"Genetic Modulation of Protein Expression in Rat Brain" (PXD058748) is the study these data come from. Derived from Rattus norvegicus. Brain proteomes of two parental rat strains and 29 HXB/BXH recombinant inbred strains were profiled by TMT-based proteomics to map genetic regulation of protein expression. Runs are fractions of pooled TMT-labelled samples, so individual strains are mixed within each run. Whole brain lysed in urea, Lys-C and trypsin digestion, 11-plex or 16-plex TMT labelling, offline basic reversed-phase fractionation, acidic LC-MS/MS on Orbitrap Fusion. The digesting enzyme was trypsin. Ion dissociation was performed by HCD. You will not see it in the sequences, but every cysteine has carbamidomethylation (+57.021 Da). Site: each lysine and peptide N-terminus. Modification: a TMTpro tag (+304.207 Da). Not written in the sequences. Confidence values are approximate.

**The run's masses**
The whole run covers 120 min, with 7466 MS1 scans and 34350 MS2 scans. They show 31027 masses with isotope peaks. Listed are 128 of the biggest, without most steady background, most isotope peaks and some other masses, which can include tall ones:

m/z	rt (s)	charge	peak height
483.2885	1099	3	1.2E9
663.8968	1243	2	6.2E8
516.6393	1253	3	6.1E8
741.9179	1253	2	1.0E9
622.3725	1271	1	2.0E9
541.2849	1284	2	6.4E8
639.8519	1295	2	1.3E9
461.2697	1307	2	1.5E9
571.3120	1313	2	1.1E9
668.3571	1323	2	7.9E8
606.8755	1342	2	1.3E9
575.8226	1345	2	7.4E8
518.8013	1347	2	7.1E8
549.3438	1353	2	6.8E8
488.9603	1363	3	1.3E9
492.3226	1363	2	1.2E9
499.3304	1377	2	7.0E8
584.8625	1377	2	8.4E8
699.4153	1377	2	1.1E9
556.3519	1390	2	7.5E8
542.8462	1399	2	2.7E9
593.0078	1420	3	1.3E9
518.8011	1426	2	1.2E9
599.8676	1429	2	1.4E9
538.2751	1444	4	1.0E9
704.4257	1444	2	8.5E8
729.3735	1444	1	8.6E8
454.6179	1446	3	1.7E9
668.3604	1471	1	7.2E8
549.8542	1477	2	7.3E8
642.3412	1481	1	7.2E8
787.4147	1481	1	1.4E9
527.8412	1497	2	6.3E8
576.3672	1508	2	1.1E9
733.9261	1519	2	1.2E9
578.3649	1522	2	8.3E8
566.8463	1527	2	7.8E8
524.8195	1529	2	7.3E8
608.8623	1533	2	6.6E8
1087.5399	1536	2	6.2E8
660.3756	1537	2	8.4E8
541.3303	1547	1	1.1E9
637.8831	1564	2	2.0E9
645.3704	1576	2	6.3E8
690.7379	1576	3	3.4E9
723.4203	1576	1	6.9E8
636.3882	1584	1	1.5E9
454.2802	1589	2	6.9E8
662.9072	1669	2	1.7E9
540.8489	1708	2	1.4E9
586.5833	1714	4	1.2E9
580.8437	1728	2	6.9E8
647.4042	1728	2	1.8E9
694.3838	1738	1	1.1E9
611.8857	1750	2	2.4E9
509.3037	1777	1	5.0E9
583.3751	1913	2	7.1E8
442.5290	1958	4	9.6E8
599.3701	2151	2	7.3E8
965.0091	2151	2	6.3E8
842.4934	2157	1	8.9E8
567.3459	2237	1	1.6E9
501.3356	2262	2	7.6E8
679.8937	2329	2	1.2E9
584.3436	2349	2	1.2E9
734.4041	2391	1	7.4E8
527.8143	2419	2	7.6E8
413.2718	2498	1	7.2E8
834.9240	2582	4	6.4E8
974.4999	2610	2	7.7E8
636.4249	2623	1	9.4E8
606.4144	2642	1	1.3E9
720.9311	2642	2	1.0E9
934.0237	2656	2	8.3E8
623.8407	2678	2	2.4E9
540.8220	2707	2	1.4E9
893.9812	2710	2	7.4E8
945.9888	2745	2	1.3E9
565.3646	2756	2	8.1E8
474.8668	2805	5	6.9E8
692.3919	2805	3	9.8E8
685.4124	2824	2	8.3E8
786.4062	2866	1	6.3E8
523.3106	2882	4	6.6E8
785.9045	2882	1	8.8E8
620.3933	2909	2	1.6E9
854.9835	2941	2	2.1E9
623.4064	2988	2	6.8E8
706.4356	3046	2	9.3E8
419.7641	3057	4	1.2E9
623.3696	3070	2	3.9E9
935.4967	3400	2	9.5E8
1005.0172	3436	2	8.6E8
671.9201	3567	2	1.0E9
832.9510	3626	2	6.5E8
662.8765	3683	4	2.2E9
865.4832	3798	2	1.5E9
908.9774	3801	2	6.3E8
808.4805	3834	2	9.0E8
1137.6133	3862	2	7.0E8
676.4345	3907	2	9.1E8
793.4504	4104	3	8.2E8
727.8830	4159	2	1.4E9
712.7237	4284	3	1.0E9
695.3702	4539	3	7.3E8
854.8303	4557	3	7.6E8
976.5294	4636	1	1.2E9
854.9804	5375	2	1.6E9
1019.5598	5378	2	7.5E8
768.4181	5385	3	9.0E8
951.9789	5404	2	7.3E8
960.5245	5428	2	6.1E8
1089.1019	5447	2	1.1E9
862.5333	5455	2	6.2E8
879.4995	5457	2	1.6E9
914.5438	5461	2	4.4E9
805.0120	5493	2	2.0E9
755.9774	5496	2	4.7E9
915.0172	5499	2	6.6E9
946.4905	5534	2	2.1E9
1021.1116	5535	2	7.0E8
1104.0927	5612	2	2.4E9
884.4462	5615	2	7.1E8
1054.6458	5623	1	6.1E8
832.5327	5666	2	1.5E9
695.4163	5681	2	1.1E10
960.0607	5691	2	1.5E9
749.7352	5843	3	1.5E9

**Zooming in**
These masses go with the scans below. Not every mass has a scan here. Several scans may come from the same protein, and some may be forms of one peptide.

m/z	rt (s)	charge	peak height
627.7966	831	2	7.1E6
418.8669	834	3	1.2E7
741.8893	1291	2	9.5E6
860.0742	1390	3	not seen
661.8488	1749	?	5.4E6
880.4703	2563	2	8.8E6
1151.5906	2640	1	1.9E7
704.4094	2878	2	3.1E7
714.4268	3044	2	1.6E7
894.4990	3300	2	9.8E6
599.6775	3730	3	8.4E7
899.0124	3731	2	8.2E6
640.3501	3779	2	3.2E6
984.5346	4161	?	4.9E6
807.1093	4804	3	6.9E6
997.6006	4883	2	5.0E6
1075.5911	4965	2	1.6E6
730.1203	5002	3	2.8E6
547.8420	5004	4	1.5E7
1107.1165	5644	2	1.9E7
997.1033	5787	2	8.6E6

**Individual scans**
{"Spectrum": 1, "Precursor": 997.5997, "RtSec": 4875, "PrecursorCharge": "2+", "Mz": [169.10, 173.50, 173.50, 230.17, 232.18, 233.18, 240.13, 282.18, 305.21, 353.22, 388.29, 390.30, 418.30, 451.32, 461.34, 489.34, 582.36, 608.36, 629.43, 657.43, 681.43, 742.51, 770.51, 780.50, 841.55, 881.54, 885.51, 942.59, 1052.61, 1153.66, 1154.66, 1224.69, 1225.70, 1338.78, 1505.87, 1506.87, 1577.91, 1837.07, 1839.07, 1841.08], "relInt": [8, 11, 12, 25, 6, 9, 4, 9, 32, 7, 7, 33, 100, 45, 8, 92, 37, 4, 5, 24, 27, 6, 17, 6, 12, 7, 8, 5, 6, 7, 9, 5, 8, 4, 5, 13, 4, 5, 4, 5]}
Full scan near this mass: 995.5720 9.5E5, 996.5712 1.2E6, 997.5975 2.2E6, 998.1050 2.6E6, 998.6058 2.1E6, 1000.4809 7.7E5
ID: LAPALATGNTVVMK [99%]
Source protein: Aldehyde dehydrogenase X, mitochondrial (Aldh1b1, Q66HF8)
Marked peaks: b1 418.30, b2 489.34, y1 451.32, y2 582.36, a1 390.30, cleaved tag 305.21, y3 681.43, b4 657.43, b5 770.51, b6 841.55, y8 iso1 1154.66, internal PAL 282.18, a2 461.34, internal AP 169.10, y5 881.54, internal APAL 353.22, y8 1153.66, a5 742.51, y4 780.50, y7 1052.61, a4 629.43, b7 942.59, y9 1224.69, y12 1505.87, internal APA 240.13

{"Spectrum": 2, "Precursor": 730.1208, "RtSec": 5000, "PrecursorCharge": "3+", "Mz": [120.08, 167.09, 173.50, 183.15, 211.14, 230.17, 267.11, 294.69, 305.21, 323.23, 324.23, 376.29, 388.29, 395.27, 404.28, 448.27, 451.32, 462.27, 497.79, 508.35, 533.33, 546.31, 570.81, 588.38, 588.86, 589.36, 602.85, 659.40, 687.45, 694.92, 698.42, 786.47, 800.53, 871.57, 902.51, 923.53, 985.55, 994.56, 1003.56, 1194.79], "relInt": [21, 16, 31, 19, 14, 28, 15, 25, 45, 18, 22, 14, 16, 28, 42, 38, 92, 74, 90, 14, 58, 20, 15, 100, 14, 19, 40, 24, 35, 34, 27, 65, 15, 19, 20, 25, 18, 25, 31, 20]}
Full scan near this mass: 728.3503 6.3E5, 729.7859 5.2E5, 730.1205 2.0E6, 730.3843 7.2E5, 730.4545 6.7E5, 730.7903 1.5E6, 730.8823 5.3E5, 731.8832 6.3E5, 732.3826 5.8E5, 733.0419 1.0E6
ID: VEPVGHAPLLALVHK [99%]
Source protein: E3 ubiquitin-protein ligase TRIP12 (Trip12, F1LP64)
Marked peaks: y2 588.38, y1 451.32, b7^2 497.79, b6^2 462.27, b5 786.47, b2 533.33, cleaved tag 305.21, b1 404.28, b9^2 602.85, y3 687.45, b11^2 694.92, internal APLL 395.27, y2^2 294.69, b7 994.56, b6 923.53, b10^2 659.40, internal PLL 324.23, b8^2 546.31, y8 1194.79, y5 871.57, internal PL-28 183.15, y4 800.53, internal PL 211.14, a1 376.29, internal PLLAL 508.35

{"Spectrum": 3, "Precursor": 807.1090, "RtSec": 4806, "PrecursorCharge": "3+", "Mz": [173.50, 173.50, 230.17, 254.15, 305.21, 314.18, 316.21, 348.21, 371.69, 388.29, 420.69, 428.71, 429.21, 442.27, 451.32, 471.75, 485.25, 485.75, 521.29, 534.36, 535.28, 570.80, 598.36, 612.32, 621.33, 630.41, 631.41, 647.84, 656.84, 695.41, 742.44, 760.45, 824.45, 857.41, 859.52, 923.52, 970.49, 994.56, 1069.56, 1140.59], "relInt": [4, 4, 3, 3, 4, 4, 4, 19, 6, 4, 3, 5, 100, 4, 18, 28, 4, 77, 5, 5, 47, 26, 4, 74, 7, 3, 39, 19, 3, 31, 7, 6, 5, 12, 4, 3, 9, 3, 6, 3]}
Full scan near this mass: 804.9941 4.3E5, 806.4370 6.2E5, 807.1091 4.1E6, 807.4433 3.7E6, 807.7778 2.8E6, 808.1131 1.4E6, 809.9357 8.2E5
ID: HNADDIVATALAVEPM[Oxidation]K [99%]
Source protein: Disco-interacting protein 2 homolog C (Dip2c, D3ZZB0)
Marked peaks: b5^2 429.21, b6^2 485.75, b9-18^2 612.32, b7^2 535.28, y3-64 631.41, y3 695.41, b8^2 570.80, b10-18^2 647.84, y3^2 348.21, y1 451.32, b5 857.41, b6 970.49, b9^2 621.33, b7 1069.56, b4^2 371.69, y4-64 760.45, y4 824.45, y2-64 534.36, y2 598.36, y5-64 859.52, b3^2 314.18, cleaved tag 305.21, y3-64^2 316.21, b1 442.27, b10^2 656.84, y6 994.56, b8 1140.59, b5-17^2 420.69, y5 923.52

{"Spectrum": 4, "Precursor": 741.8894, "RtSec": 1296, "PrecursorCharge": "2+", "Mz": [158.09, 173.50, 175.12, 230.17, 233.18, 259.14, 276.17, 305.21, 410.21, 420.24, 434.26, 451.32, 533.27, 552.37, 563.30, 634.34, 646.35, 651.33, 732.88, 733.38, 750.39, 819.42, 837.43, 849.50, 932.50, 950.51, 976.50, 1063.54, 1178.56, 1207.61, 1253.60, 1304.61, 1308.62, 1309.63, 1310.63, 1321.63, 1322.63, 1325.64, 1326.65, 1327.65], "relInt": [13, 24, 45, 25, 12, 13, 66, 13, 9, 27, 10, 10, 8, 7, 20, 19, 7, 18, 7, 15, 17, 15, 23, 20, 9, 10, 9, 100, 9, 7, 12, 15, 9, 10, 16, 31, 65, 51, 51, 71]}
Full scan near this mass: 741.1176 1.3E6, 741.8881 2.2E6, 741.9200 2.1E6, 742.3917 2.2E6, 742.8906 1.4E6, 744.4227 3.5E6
ID: DSGSVSLQETR [99%]
Source protein: STE20-like serine/threonine-protein kinase (Slk, O08815)
Marked peaks: y10 1063.54, y2 276.17, y1 175.12, b1 420.24, b6 837.43, b4 651.33, b5 750.39, b6-18 819.42, y6 733.38, cleaved tag 305.21, y1-17 158.09, y2-17 259.14, b7 950.51, y9 976.50, b7-18 932.50, y4 533.27, y5 646.35, b9 1207.61, p-18^2 732.88

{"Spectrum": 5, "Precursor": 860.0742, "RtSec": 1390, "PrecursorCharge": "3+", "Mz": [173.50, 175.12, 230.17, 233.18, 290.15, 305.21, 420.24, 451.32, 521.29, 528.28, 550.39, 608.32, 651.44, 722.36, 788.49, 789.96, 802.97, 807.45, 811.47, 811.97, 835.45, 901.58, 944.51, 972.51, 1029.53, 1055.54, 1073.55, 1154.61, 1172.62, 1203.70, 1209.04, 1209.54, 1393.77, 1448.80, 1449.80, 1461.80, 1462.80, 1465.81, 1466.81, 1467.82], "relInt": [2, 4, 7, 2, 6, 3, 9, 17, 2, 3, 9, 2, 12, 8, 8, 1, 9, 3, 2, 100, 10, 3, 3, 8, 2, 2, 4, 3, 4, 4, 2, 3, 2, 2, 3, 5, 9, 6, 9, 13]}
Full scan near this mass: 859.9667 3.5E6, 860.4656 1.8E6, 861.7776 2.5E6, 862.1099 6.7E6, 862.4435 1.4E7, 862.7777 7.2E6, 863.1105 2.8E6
ID: VRPGTQLCQEEQGEQEDDR [60%]; alternatively anything else [40%]
Source protein: DNA (cytosine-5)-methyltransferase 1 (Dnmt1, Q9Z330), if the peptide is right
Marked peaks: y2 290.15, y1 175.12, cleaved tag 305.21

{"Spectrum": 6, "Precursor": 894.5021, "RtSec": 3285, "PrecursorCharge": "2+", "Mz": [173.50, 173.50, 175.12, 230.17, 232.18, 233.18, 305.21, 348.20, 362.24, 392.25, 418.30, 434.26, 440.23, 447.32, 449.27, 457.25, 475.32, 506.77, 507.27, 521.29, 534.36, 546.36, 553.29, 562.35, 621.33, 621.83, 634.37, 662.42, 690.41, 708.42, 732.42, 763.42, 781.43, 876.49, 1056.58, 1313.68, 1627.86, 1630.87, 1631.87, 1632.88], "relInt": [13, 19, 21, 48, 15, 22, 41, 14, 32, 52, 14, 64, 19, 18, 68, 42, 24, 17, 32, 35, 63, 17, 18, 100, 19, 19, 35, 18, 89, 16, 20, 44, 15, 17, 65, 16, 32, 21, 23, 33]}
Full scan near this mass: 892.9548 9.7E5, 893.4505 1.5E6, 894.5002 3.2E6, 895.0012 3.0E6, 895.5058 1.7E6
ID: GIAADSTNALLPANR [90%]
Source protein: RNA polymerase II-associated protein 3 (Rpap3, Q68FQ7)
Marked peaks: y10 1056.58, y4 457.25, cleaved tag 305.21, b1 362.24, b2 475.32, y1 175.12, b5 732.42, y4-17 440.23, y12^2 621.83, a2 447.32, b3 546.36, y13 1313.68

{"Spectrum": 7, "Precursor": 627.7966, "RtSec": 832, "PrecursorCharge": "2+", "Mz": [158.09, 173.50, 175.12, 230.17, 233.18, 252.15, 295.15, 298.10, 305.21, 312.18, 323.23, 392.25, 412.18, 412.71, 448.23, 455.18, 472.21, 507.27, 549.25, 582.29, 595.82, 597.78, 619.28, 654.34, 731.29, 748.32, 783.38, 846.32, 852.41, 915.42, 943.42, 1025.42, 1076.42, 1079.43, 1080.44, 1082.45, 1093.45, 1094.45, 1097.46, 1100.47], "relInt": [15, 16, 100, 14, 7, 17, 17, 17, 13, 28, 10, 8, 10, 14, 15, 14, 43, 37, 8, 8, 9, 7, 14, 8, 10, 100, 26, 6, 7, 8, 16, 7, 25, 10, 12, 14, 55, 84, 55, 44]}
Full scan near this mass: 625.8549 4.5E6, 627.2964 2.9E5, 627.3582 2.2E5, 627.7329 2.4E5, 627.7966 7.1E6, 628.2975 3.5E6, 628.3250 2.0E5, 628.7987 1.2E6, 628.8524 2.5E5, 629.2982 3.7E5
ID: SDFECHR [99%]
Source protein: Protein disulfide isomerase Creld1 (Creld1, Q4V7F2)
Marked peaks: y1 175.12, y5 748.32, y3 472.21, b2 507.27, y2 312.18, b4 783.38, y2-17 295.15, internal CH 298.10, b5 943.42, y1-17 158.09, y3-17 455.18, p-17^2 619.28, cleaved tag 305.21, y5-17 731.29, a5 915.42, b1 392.25, b3 654.34, y6-17 846.32

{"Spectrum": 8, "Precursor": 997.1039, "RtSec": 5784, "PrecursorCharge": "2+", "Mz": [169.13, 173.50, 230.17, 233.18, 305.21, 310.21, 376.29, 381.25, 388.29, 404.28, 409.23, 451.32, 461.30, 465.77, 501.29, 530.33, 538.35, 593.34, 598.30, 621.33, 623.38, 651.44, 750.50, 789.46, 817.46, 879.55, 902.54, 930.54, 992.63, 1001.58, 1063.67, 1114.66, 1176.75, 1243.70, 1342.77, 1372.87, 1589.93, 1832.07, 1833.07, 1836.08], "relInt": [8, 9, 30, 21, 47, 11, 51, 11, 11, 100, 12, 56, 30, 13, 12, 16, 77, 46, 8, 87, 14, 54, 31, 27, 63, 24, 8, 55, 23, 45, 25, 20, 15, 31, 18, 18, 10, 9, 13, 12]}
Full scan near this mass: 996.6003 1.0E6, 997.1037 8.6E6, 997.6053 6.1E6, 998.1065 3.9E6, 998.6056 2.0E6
ID: VGCPVLALEVLSK [99%]
Source protein: Dmx-like 2 (Dmxl2, F1M3W5)
Marked peaks: b1 404.28, b3 621.33, y2 538.35, b5 817.46, y1 451.32, b6 930.54, y3 651.44, a1 376.29, cleaved tag 305.21, a3 593.34, b7 1001.58, y4 750.50, b9 1243.70, b2 461.30, a5 789.46, y7 1063.67, y5 879.55, y6 992.63, b8 1114.66, y10 1372.87, b10 1342.77, y8 1176.75, internal PVLALE 623.38, internal PVLA 381.25, internal PVL 310.21, y12 1589.93, a6 902.54

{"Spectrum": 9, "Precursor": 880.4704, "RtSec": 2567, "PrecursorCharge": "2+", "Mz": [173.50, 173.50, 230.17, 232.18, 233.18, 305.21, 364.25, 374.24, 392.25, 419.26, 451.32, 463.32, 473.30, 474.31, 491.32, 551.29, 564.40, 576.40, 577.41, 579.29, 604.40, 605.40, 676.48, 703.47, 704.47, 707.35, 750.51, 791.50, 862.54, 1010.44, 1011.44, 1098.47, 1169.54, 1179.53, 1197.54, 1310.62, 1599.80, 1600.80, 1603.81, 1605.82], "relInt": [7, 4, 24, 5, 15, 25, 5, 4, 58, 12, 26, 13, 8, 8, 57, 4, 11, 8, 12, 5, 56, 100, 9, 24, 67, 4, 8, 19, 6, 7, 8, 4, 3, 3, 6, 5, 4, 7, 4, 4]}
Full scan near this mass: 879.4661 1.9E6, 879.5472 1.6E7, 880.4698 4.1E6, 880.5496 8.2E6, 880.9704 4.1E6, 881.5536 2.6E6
ID: NCQGMDSVIK [90%]
Source protein: Cyclin-dependent kinase 14 (Cdk14, A0A8I6A7V5)
Marked peaks: y1 451.32, cleaved tag 305.21, b1 419.26, y2 564.40, y4 750.51, b6 iso1 1011.44, b6 1010.44, b2 579.29, b3 707.35, a2 551.29

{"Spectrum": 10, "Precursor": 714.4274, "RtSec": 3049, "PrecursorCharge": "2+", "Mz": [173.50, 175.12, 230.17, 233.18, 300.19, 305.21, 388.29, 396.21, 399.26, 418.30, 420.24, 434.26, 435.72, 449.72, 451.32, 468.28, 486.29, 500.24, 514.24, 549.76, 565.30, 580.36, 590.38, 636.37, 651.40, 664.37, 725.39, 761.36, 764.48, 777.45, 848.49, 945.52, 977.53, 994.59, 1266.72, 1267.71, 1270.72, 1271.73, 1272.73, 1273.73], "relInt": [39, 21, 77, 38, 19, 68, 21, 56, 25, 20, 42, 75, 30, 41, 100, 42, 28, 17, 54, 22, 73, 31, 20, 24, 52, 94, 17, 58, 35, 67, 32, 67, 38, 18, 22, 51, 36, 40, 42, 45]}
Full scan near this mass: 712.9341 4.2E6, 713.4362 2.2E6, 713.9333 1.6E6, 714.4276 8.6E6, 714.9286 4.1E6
ID: EMVLAEK [99%]
Source protein: Dolichyl-diphosphooligosaccharide--protein glycosyltransferase subunit MAGT1 (rCG_38031, A6IV36)
Marked peaks: y1 451.32, b3 664.37, b1 434.26, b2 565.30, cleaved tag 305.21, b4 777.45, y3 651.40, b6 977.53, y4 764.48, b5 848.49, y2 580.36, a3 636.37, y6 994.59

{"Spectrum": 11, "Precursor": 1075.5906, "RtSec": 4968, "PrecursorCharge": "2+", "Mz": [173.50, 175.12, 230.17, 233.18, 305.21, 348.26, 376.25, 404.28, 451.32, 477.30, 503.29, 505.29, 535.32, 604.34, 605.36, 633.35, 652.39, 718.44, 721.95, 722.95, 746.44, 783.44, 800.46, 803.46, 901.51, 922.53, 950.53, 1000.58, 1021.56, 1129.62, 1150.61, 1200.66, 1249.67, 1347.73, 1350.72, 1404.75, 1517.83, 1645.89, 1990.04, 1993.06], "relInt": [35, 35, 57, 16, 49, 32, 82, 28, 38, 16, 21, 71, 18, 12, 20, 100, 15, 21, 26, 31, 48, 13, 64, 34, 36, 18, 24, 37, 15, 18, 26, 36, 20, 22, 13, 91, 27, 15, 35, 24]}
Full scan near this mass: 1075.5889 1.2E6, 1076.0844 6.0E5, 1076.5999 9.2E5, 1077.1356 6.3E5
ID: AEQLGFAEVTPVTGASLR [99%]
Source protein: Double-stranded RNA-specific adenosine deaminase (Adar, P55266)
Marked peaks: b3 633.35, y14 1404.75, b1 376.25, b2 505.29, y8 800.46, cleaved tag 305.21, b4 746.44, y10 1000.58, y12 1200.66, y9 901.51, y1 175.12, b5 803.46, a1 348.26, y15 1517.83, b8 1150.61, b6 950.53, y13 1347.73, y5 503.29, a4 718.44, b9 1249.67, a3 605.36, a6 922.53, y11 1129.62, a2 477.30, y16 1645.89, b7 1021.56, y8-17 783.44, b10 1350.72, y6 604.34

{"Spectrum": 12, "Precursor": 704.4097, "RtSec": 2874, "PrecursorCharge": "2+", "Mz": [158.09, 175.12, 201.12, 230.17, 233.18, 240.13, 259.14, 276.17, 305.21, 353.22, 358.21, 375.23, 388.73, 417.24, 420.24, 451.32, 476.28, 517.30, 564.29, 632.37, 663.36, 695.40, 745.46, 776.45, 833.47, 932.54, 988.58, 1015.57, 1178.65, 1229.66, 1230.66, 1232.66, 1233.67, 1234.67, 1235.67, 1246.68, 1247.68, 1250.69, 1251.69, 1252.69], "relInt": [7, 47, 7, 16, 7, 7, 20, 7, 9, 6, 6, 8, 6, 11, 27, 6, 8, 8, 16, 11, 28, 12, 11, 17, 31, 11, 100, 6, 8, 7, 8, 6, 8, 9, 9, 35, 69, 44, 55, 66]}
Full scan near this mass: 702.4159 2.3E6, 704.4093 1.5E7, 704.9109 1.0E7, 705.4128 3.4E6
ID: DGSVLGVTVTR [99%]
Source protein: Disco-interacting protein 2 homolog C (Dip2c, D3ZZB0)
Marked peaks: y10 988.58, y1 175.12, b6 833.47, b4 663.36, b1 420.24, y2-17 259.14, b5 776.45, b3 564.29, p-18^2 695.40, y6 632.37, b7 932.54, y7 745.46, cleaved tag 305.21, y3 375.23, y4 476.28, y2 276.17, y1-17 158.09, internal VT 201.12, y3-17 358.21, b8-18 1015.57

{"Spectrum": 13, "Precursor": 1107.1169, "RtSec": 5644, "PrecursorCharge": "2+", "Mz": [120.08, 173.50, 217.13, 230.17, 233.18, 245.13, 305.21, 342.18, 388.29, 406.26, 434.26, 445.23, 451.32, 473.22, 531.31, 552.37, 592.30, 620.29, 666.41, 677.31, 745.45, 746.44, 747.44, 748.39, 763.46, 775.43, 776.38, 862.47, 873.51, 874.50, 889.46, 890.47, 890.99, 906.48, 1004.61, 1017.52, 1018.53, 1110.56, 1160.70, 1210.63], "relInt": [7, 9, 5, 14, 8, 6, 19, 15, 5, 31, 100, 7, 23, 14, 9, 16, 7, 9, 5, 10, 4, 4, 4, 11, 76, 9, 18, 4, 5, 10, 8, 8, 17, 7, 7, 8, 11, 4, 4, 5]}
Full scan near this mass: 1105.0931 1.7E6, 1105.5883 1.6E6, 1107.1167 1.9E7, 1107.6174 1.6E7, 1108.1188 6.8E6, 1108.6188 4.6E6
ID: EPPFMFGVLQPNTK [99%]
Source protein: Adipocyte plasma membrane-associated protein (Apmap, Q7TP48)
Marked peaks: b1 434.26, y4 763.46, a1 406.26, y1 451.32, cleaved tag 305.21, y2 552.37, internal PPF 342.18, internal PPFM 473.22, internal PPFMFG 677.31, y5-17 874.50, b2 531.31, internal PPFMF 620.29, b4 775.43, immonium F 120.08, y6 1004.61, b5 906.48, internal PF 245.13, y5-18 873.51, y3 666.41, internal PF-28 217.13, a4 747.44, y4-17 746.44, b7 1110.56, y8 1160.70, y4-18 745.45

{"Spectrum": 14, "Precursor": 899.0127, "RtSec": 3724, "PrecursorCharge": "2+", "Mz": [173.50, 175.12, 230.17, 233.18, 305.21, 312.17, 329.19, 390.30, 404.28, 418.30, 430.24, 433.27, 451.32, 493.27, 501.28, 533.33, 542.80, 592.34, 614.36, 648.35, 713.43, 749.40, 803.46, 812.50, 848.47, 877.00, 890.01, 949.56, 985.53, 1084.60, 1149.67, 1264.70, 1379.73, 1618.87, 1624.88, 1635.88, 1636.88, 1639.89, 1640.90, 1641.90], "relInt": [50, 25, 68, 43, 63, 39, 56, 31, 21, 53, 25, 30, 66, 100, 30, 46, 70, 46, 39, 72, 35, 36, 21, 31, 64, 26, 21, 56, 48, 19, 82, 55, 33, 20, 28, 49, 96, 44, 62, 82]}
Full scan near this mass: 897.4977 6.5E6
ID: LDDTVHVVIATPGR [99%]
Source protein: Probable ATP-dependent RNA helicase DDX6 (Ddx6, D3ZD73)
Marked peaks: y11 1149.67, b3 648.35, b7^2 542.80, b5 848.47, cleaved tag 305.21, y3 329.19, y9 949.56, y12 1264.70, b1 418.30, b6 985.53, b2 533.33, b8^2 592.34, y3-17 312.17, y6 614.36, b4 749.40, y7 713.43, y13 1379.73, y8 812.50, a1 390.30, y5 501.28, y4 430.24, y1 175.12, p-18^2 890.01, b7 1084.60

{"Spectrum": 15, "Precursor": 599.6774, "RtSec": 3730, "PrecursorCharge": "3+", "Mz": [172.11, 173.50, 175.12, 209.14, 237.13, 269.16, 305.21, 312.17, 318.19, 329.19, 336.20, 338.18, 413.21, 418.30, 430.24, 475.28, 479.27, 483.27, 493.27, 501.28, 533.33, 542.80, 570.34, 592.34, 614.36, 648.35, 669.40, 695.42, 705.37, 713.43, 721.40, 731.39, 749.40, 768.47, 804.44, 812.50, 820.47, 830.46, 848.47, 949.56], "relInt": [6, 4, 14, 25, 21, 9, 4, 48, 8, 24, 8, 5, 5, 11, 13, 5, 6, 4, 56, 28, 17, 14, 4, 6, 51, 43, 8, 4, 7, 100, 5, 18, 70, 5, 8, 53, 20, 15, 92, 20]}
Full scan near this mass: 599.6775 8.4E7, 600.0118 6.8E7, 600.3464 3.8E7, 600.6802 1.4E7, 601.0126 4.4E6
Same neutral mass as scan 14, in a different charge state and at about the same time. The peaks in common include that scan's y1, y3, y4, y5, y6, y7, y8 and y9.
ID: LDDTVHVVIATPGR [99%]
Source protein: Probable ATP-dependent RNA helicase DDX6 (Ddx6, D3ZD73)
Marked peaks: y7 713.43, b5 848.47, b4 749.40, b6^2 493.27, y8 812.50, y6 614.36, y3-17 312.17, b3 648.35, y5 501.28, internal VH-28 209.14, y3 329.19, internal VH 237.13, a5 820.47, y9 949.56, b4-18 731.39, b2 533.33, b5-18 830.46, b7^2 542.80, y1 175.12, y4 430.24, b1 418.30, internal VHV 336.20, b8^2 592.34, y4-17 413.21, a4 721.40, y9^2 475.28, internal TVH 338.18, y5-18 483.27, cleaved tag 305.21, y7-18 695.42

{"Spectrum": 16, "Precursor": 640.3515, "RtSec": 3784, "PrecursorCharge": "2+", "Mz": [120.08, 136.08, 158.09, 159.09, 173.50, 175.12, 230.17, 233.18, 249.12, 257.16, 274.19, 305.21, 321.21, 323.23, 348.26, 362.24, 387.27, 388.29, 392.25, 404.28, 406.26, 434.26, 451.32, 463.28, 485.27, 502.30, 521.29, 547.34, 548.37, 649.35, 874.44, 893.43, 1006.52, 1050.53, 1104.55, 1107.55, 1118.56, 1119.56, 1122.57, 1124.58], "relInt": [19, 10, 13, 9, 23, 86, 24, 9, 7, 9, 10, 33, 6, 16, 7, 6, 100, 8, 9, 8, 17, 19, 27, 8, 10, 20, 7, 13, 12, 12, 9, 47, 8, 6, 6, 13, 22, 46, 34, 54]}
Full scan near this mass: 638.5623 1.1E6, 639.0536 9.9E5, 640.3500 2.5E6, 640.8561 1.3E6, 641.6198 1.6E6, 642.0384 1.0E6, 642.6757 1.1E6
ID: TGWEDLVR [99%]
Source protein: Nuclear receptor coactivator (Ncoa1, A0A8I6GLM3)
Marked peaks: y3 387.27, y1 175.12, b5 893.43, cleaved tag 305.21, y4 502.30, b1 406.26, y1-17 158.09, y2 274.19, y4-17 485.27, y7 874.44, y2-17 257.16, immonium W 159.09, b2 463.28, b6 1006.52

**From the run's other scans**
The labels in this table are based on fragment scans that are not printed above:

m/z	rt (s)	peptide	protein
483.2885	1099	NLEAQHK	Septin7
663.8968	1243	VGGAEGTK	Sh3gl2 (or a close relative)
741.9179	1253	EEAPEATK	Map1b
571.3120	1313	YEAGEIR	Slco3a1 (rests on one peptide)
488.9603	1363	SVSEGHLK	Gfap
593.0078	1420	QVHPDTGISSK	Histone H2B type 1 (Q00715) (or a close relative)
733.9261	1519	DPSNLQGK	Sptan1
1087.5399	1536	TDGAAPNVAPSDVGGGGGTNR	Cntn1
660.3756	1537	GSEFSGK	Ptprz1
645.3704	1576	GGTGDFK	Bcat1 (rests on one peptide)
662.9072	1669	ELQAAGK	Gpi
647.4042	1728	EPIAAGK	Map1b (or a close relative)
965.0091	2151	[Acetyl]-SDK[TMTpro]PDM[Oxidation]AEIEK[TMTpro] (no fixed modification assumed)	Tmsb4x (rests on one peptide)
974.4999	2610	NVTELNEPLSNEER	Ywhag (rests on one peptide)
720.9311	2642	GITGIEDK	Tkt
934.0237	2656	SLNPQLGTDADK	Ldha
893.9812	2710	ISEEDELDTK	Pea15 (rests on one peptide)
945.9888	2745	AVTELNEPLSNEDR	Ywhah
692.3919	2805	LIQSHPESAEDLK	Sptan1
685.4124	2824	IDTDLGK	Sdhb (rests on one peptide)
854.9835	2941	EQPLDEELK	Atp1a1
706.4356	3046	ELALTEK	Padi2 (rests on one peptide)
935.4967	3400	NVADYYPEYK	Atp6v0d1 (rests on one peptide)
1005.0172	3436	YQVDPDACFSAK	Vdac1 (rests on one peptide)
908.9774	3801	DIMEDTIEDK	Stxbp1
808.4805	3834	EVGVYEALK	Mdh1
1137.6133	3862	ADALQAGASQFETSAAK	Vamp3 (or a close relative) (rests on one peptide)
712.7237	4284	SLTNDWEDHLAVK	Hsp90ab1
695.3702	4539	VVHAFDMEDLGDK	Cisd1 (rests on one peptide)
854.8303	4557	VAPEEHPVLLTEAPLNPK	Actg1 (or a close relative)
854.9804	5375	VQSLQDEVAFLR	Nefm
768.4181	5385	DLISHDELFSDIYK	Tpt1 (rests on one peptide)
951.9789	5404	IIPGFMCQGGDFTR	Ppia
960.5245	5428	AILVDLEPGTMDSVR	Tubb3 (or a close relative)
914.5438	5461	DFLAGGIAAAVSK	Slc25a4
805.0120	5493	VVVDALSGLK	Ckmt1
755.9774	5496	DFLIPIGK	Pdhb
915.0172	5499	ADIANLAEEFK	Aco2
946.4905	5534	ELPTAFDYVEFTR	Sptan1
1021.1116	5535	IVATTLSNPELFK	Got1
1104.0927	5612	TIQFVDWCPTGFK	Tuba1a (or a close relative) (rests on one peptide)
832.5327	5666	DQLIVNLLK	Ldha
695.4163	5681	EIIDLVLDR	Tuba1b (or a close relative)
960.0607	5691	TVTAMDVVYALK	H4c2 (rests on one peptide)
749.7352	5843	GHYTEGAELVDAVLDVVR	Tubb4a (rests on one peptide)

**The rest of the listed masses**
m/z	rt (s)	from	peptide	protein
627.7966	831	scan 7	SDFECHR	Creld1
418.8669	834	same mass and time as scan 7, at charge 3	SDFECHR	Creld1
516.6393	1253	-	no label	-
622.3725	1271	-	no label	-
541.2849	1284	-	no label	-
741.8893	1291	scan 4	DSGSVSLQETR	Slk
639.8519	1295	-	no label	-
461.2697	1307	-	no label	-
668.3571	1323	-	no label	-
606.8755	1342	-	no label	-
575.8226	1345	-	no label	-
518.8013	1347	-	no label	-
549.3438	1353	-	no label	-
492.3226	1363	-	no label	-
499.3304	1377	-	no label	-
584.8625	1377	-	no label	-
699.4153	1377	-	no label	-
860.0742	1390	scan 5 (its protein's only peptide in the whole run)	VRPGTQLCQEEQGEQEDDR (uncertain)	Dnmt1, if the peptide is right (rests on one peptide)
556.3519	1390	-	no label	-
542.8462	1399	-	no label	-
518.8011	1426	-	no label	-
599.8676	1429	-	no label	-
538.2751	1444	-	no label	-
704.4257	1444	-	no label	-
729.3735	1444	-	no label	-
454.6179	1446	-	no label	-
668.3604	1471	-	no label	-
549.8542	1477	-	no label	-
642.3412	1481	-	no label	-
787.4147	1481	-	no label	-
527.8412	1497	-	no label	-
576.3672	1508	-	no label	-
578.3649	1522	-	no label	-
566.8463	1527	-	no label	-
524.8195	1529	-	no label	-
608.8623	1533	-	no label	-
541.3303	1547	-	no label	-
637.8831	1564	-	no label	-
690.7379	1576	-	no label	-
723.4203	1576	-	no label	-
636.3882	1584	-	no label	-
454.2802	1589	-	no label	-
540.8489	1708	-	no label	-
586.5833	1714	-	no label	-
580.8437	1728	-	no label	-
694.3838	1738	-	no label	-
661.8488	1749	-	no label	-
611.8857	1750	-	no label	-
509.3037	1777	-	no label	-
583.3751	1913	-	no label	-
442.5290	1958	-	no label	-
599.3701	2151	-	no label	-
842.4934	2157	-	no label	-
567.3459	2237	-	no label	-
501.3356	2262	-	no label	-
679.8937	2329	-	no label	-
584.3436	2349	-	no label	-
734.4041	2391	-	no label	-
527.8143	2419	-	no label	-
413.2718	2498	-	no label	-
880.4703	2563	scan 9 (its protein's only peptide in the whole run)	NCQGMDSVIK	Cdk14 (rests on one peptide)
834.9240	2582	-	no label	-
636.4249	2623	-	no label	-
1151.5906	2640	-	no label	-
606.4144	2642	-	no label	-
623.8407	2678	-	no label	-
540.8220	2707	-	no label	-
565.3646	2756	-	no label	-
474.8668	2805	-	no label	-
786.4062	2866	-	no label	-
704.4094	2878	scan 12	DGSVLGVTVTR	Dip2c
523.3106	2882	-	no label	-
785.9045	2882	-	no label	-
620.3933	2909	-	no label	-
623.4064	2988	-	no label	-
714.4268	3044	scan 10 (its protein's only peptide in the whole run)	EMVLAEK	Dolichyl-diphosphooligosaccharide--protein glycosyltransferase subunit MAGT1 (A6IV36) (rests on one peptide)
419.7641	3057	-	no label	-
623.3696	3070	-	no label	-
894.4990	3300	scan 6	GIAADSTNALLPANR	Rpap3
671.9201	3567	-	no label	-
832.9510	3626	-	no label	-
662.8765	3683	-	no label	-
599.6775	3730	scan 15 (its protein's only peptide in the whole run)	LDDTVHVVIATPGR	Ddx6 (rests on one peptide)
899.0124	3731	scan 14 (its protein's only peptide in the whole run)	LDDTVHVVIATPGR	Ddx6 (rests on one peptide)
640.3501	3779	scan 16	TGWEDLVR	Ncoa1
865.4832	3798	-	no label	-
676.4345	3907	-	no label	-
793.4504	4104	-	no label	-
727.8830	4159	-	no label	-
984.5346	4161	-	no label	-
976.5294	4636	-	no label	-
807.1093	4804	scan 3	HNADDIVATALAVEPM[Oxidation]K	Dip2c
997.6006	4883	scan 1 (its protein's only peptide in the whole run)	LAPALATGNTVVMK	Aldh1b1 (rests on one peptide)
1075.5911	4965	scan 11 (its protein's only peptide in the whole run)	AEQLGFAEVTPVTGASLR	Adar (rests on one peptide)
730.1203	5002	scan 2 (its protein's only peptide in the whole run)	VEPVGHAPLLALVHK	Trip12 (rests on one peptide)
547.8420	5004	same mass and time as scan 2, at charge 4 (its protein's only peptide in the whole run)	VEPVGHAPLLALVHK	Trip12 (rests on one peptide)
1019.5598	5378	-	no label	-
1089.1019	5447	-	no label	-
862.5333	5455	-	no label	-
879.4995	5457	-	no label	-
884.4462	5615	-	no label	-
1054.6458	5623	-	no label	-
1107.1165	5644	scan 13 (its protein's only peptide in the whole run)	EPPFMFGVLQPNTK	Apmap (rests on one peptide)
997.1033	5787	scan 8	VGCPVLALEVLSK	Dmxl2

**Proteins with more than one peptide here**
- Scans 3 and 12: 2 peptides of Disco-interacting protein 2 homolog C (Dip2c, D3ZZB0). These scans cover residues 560-570 and 860-876 of its 1616 residues.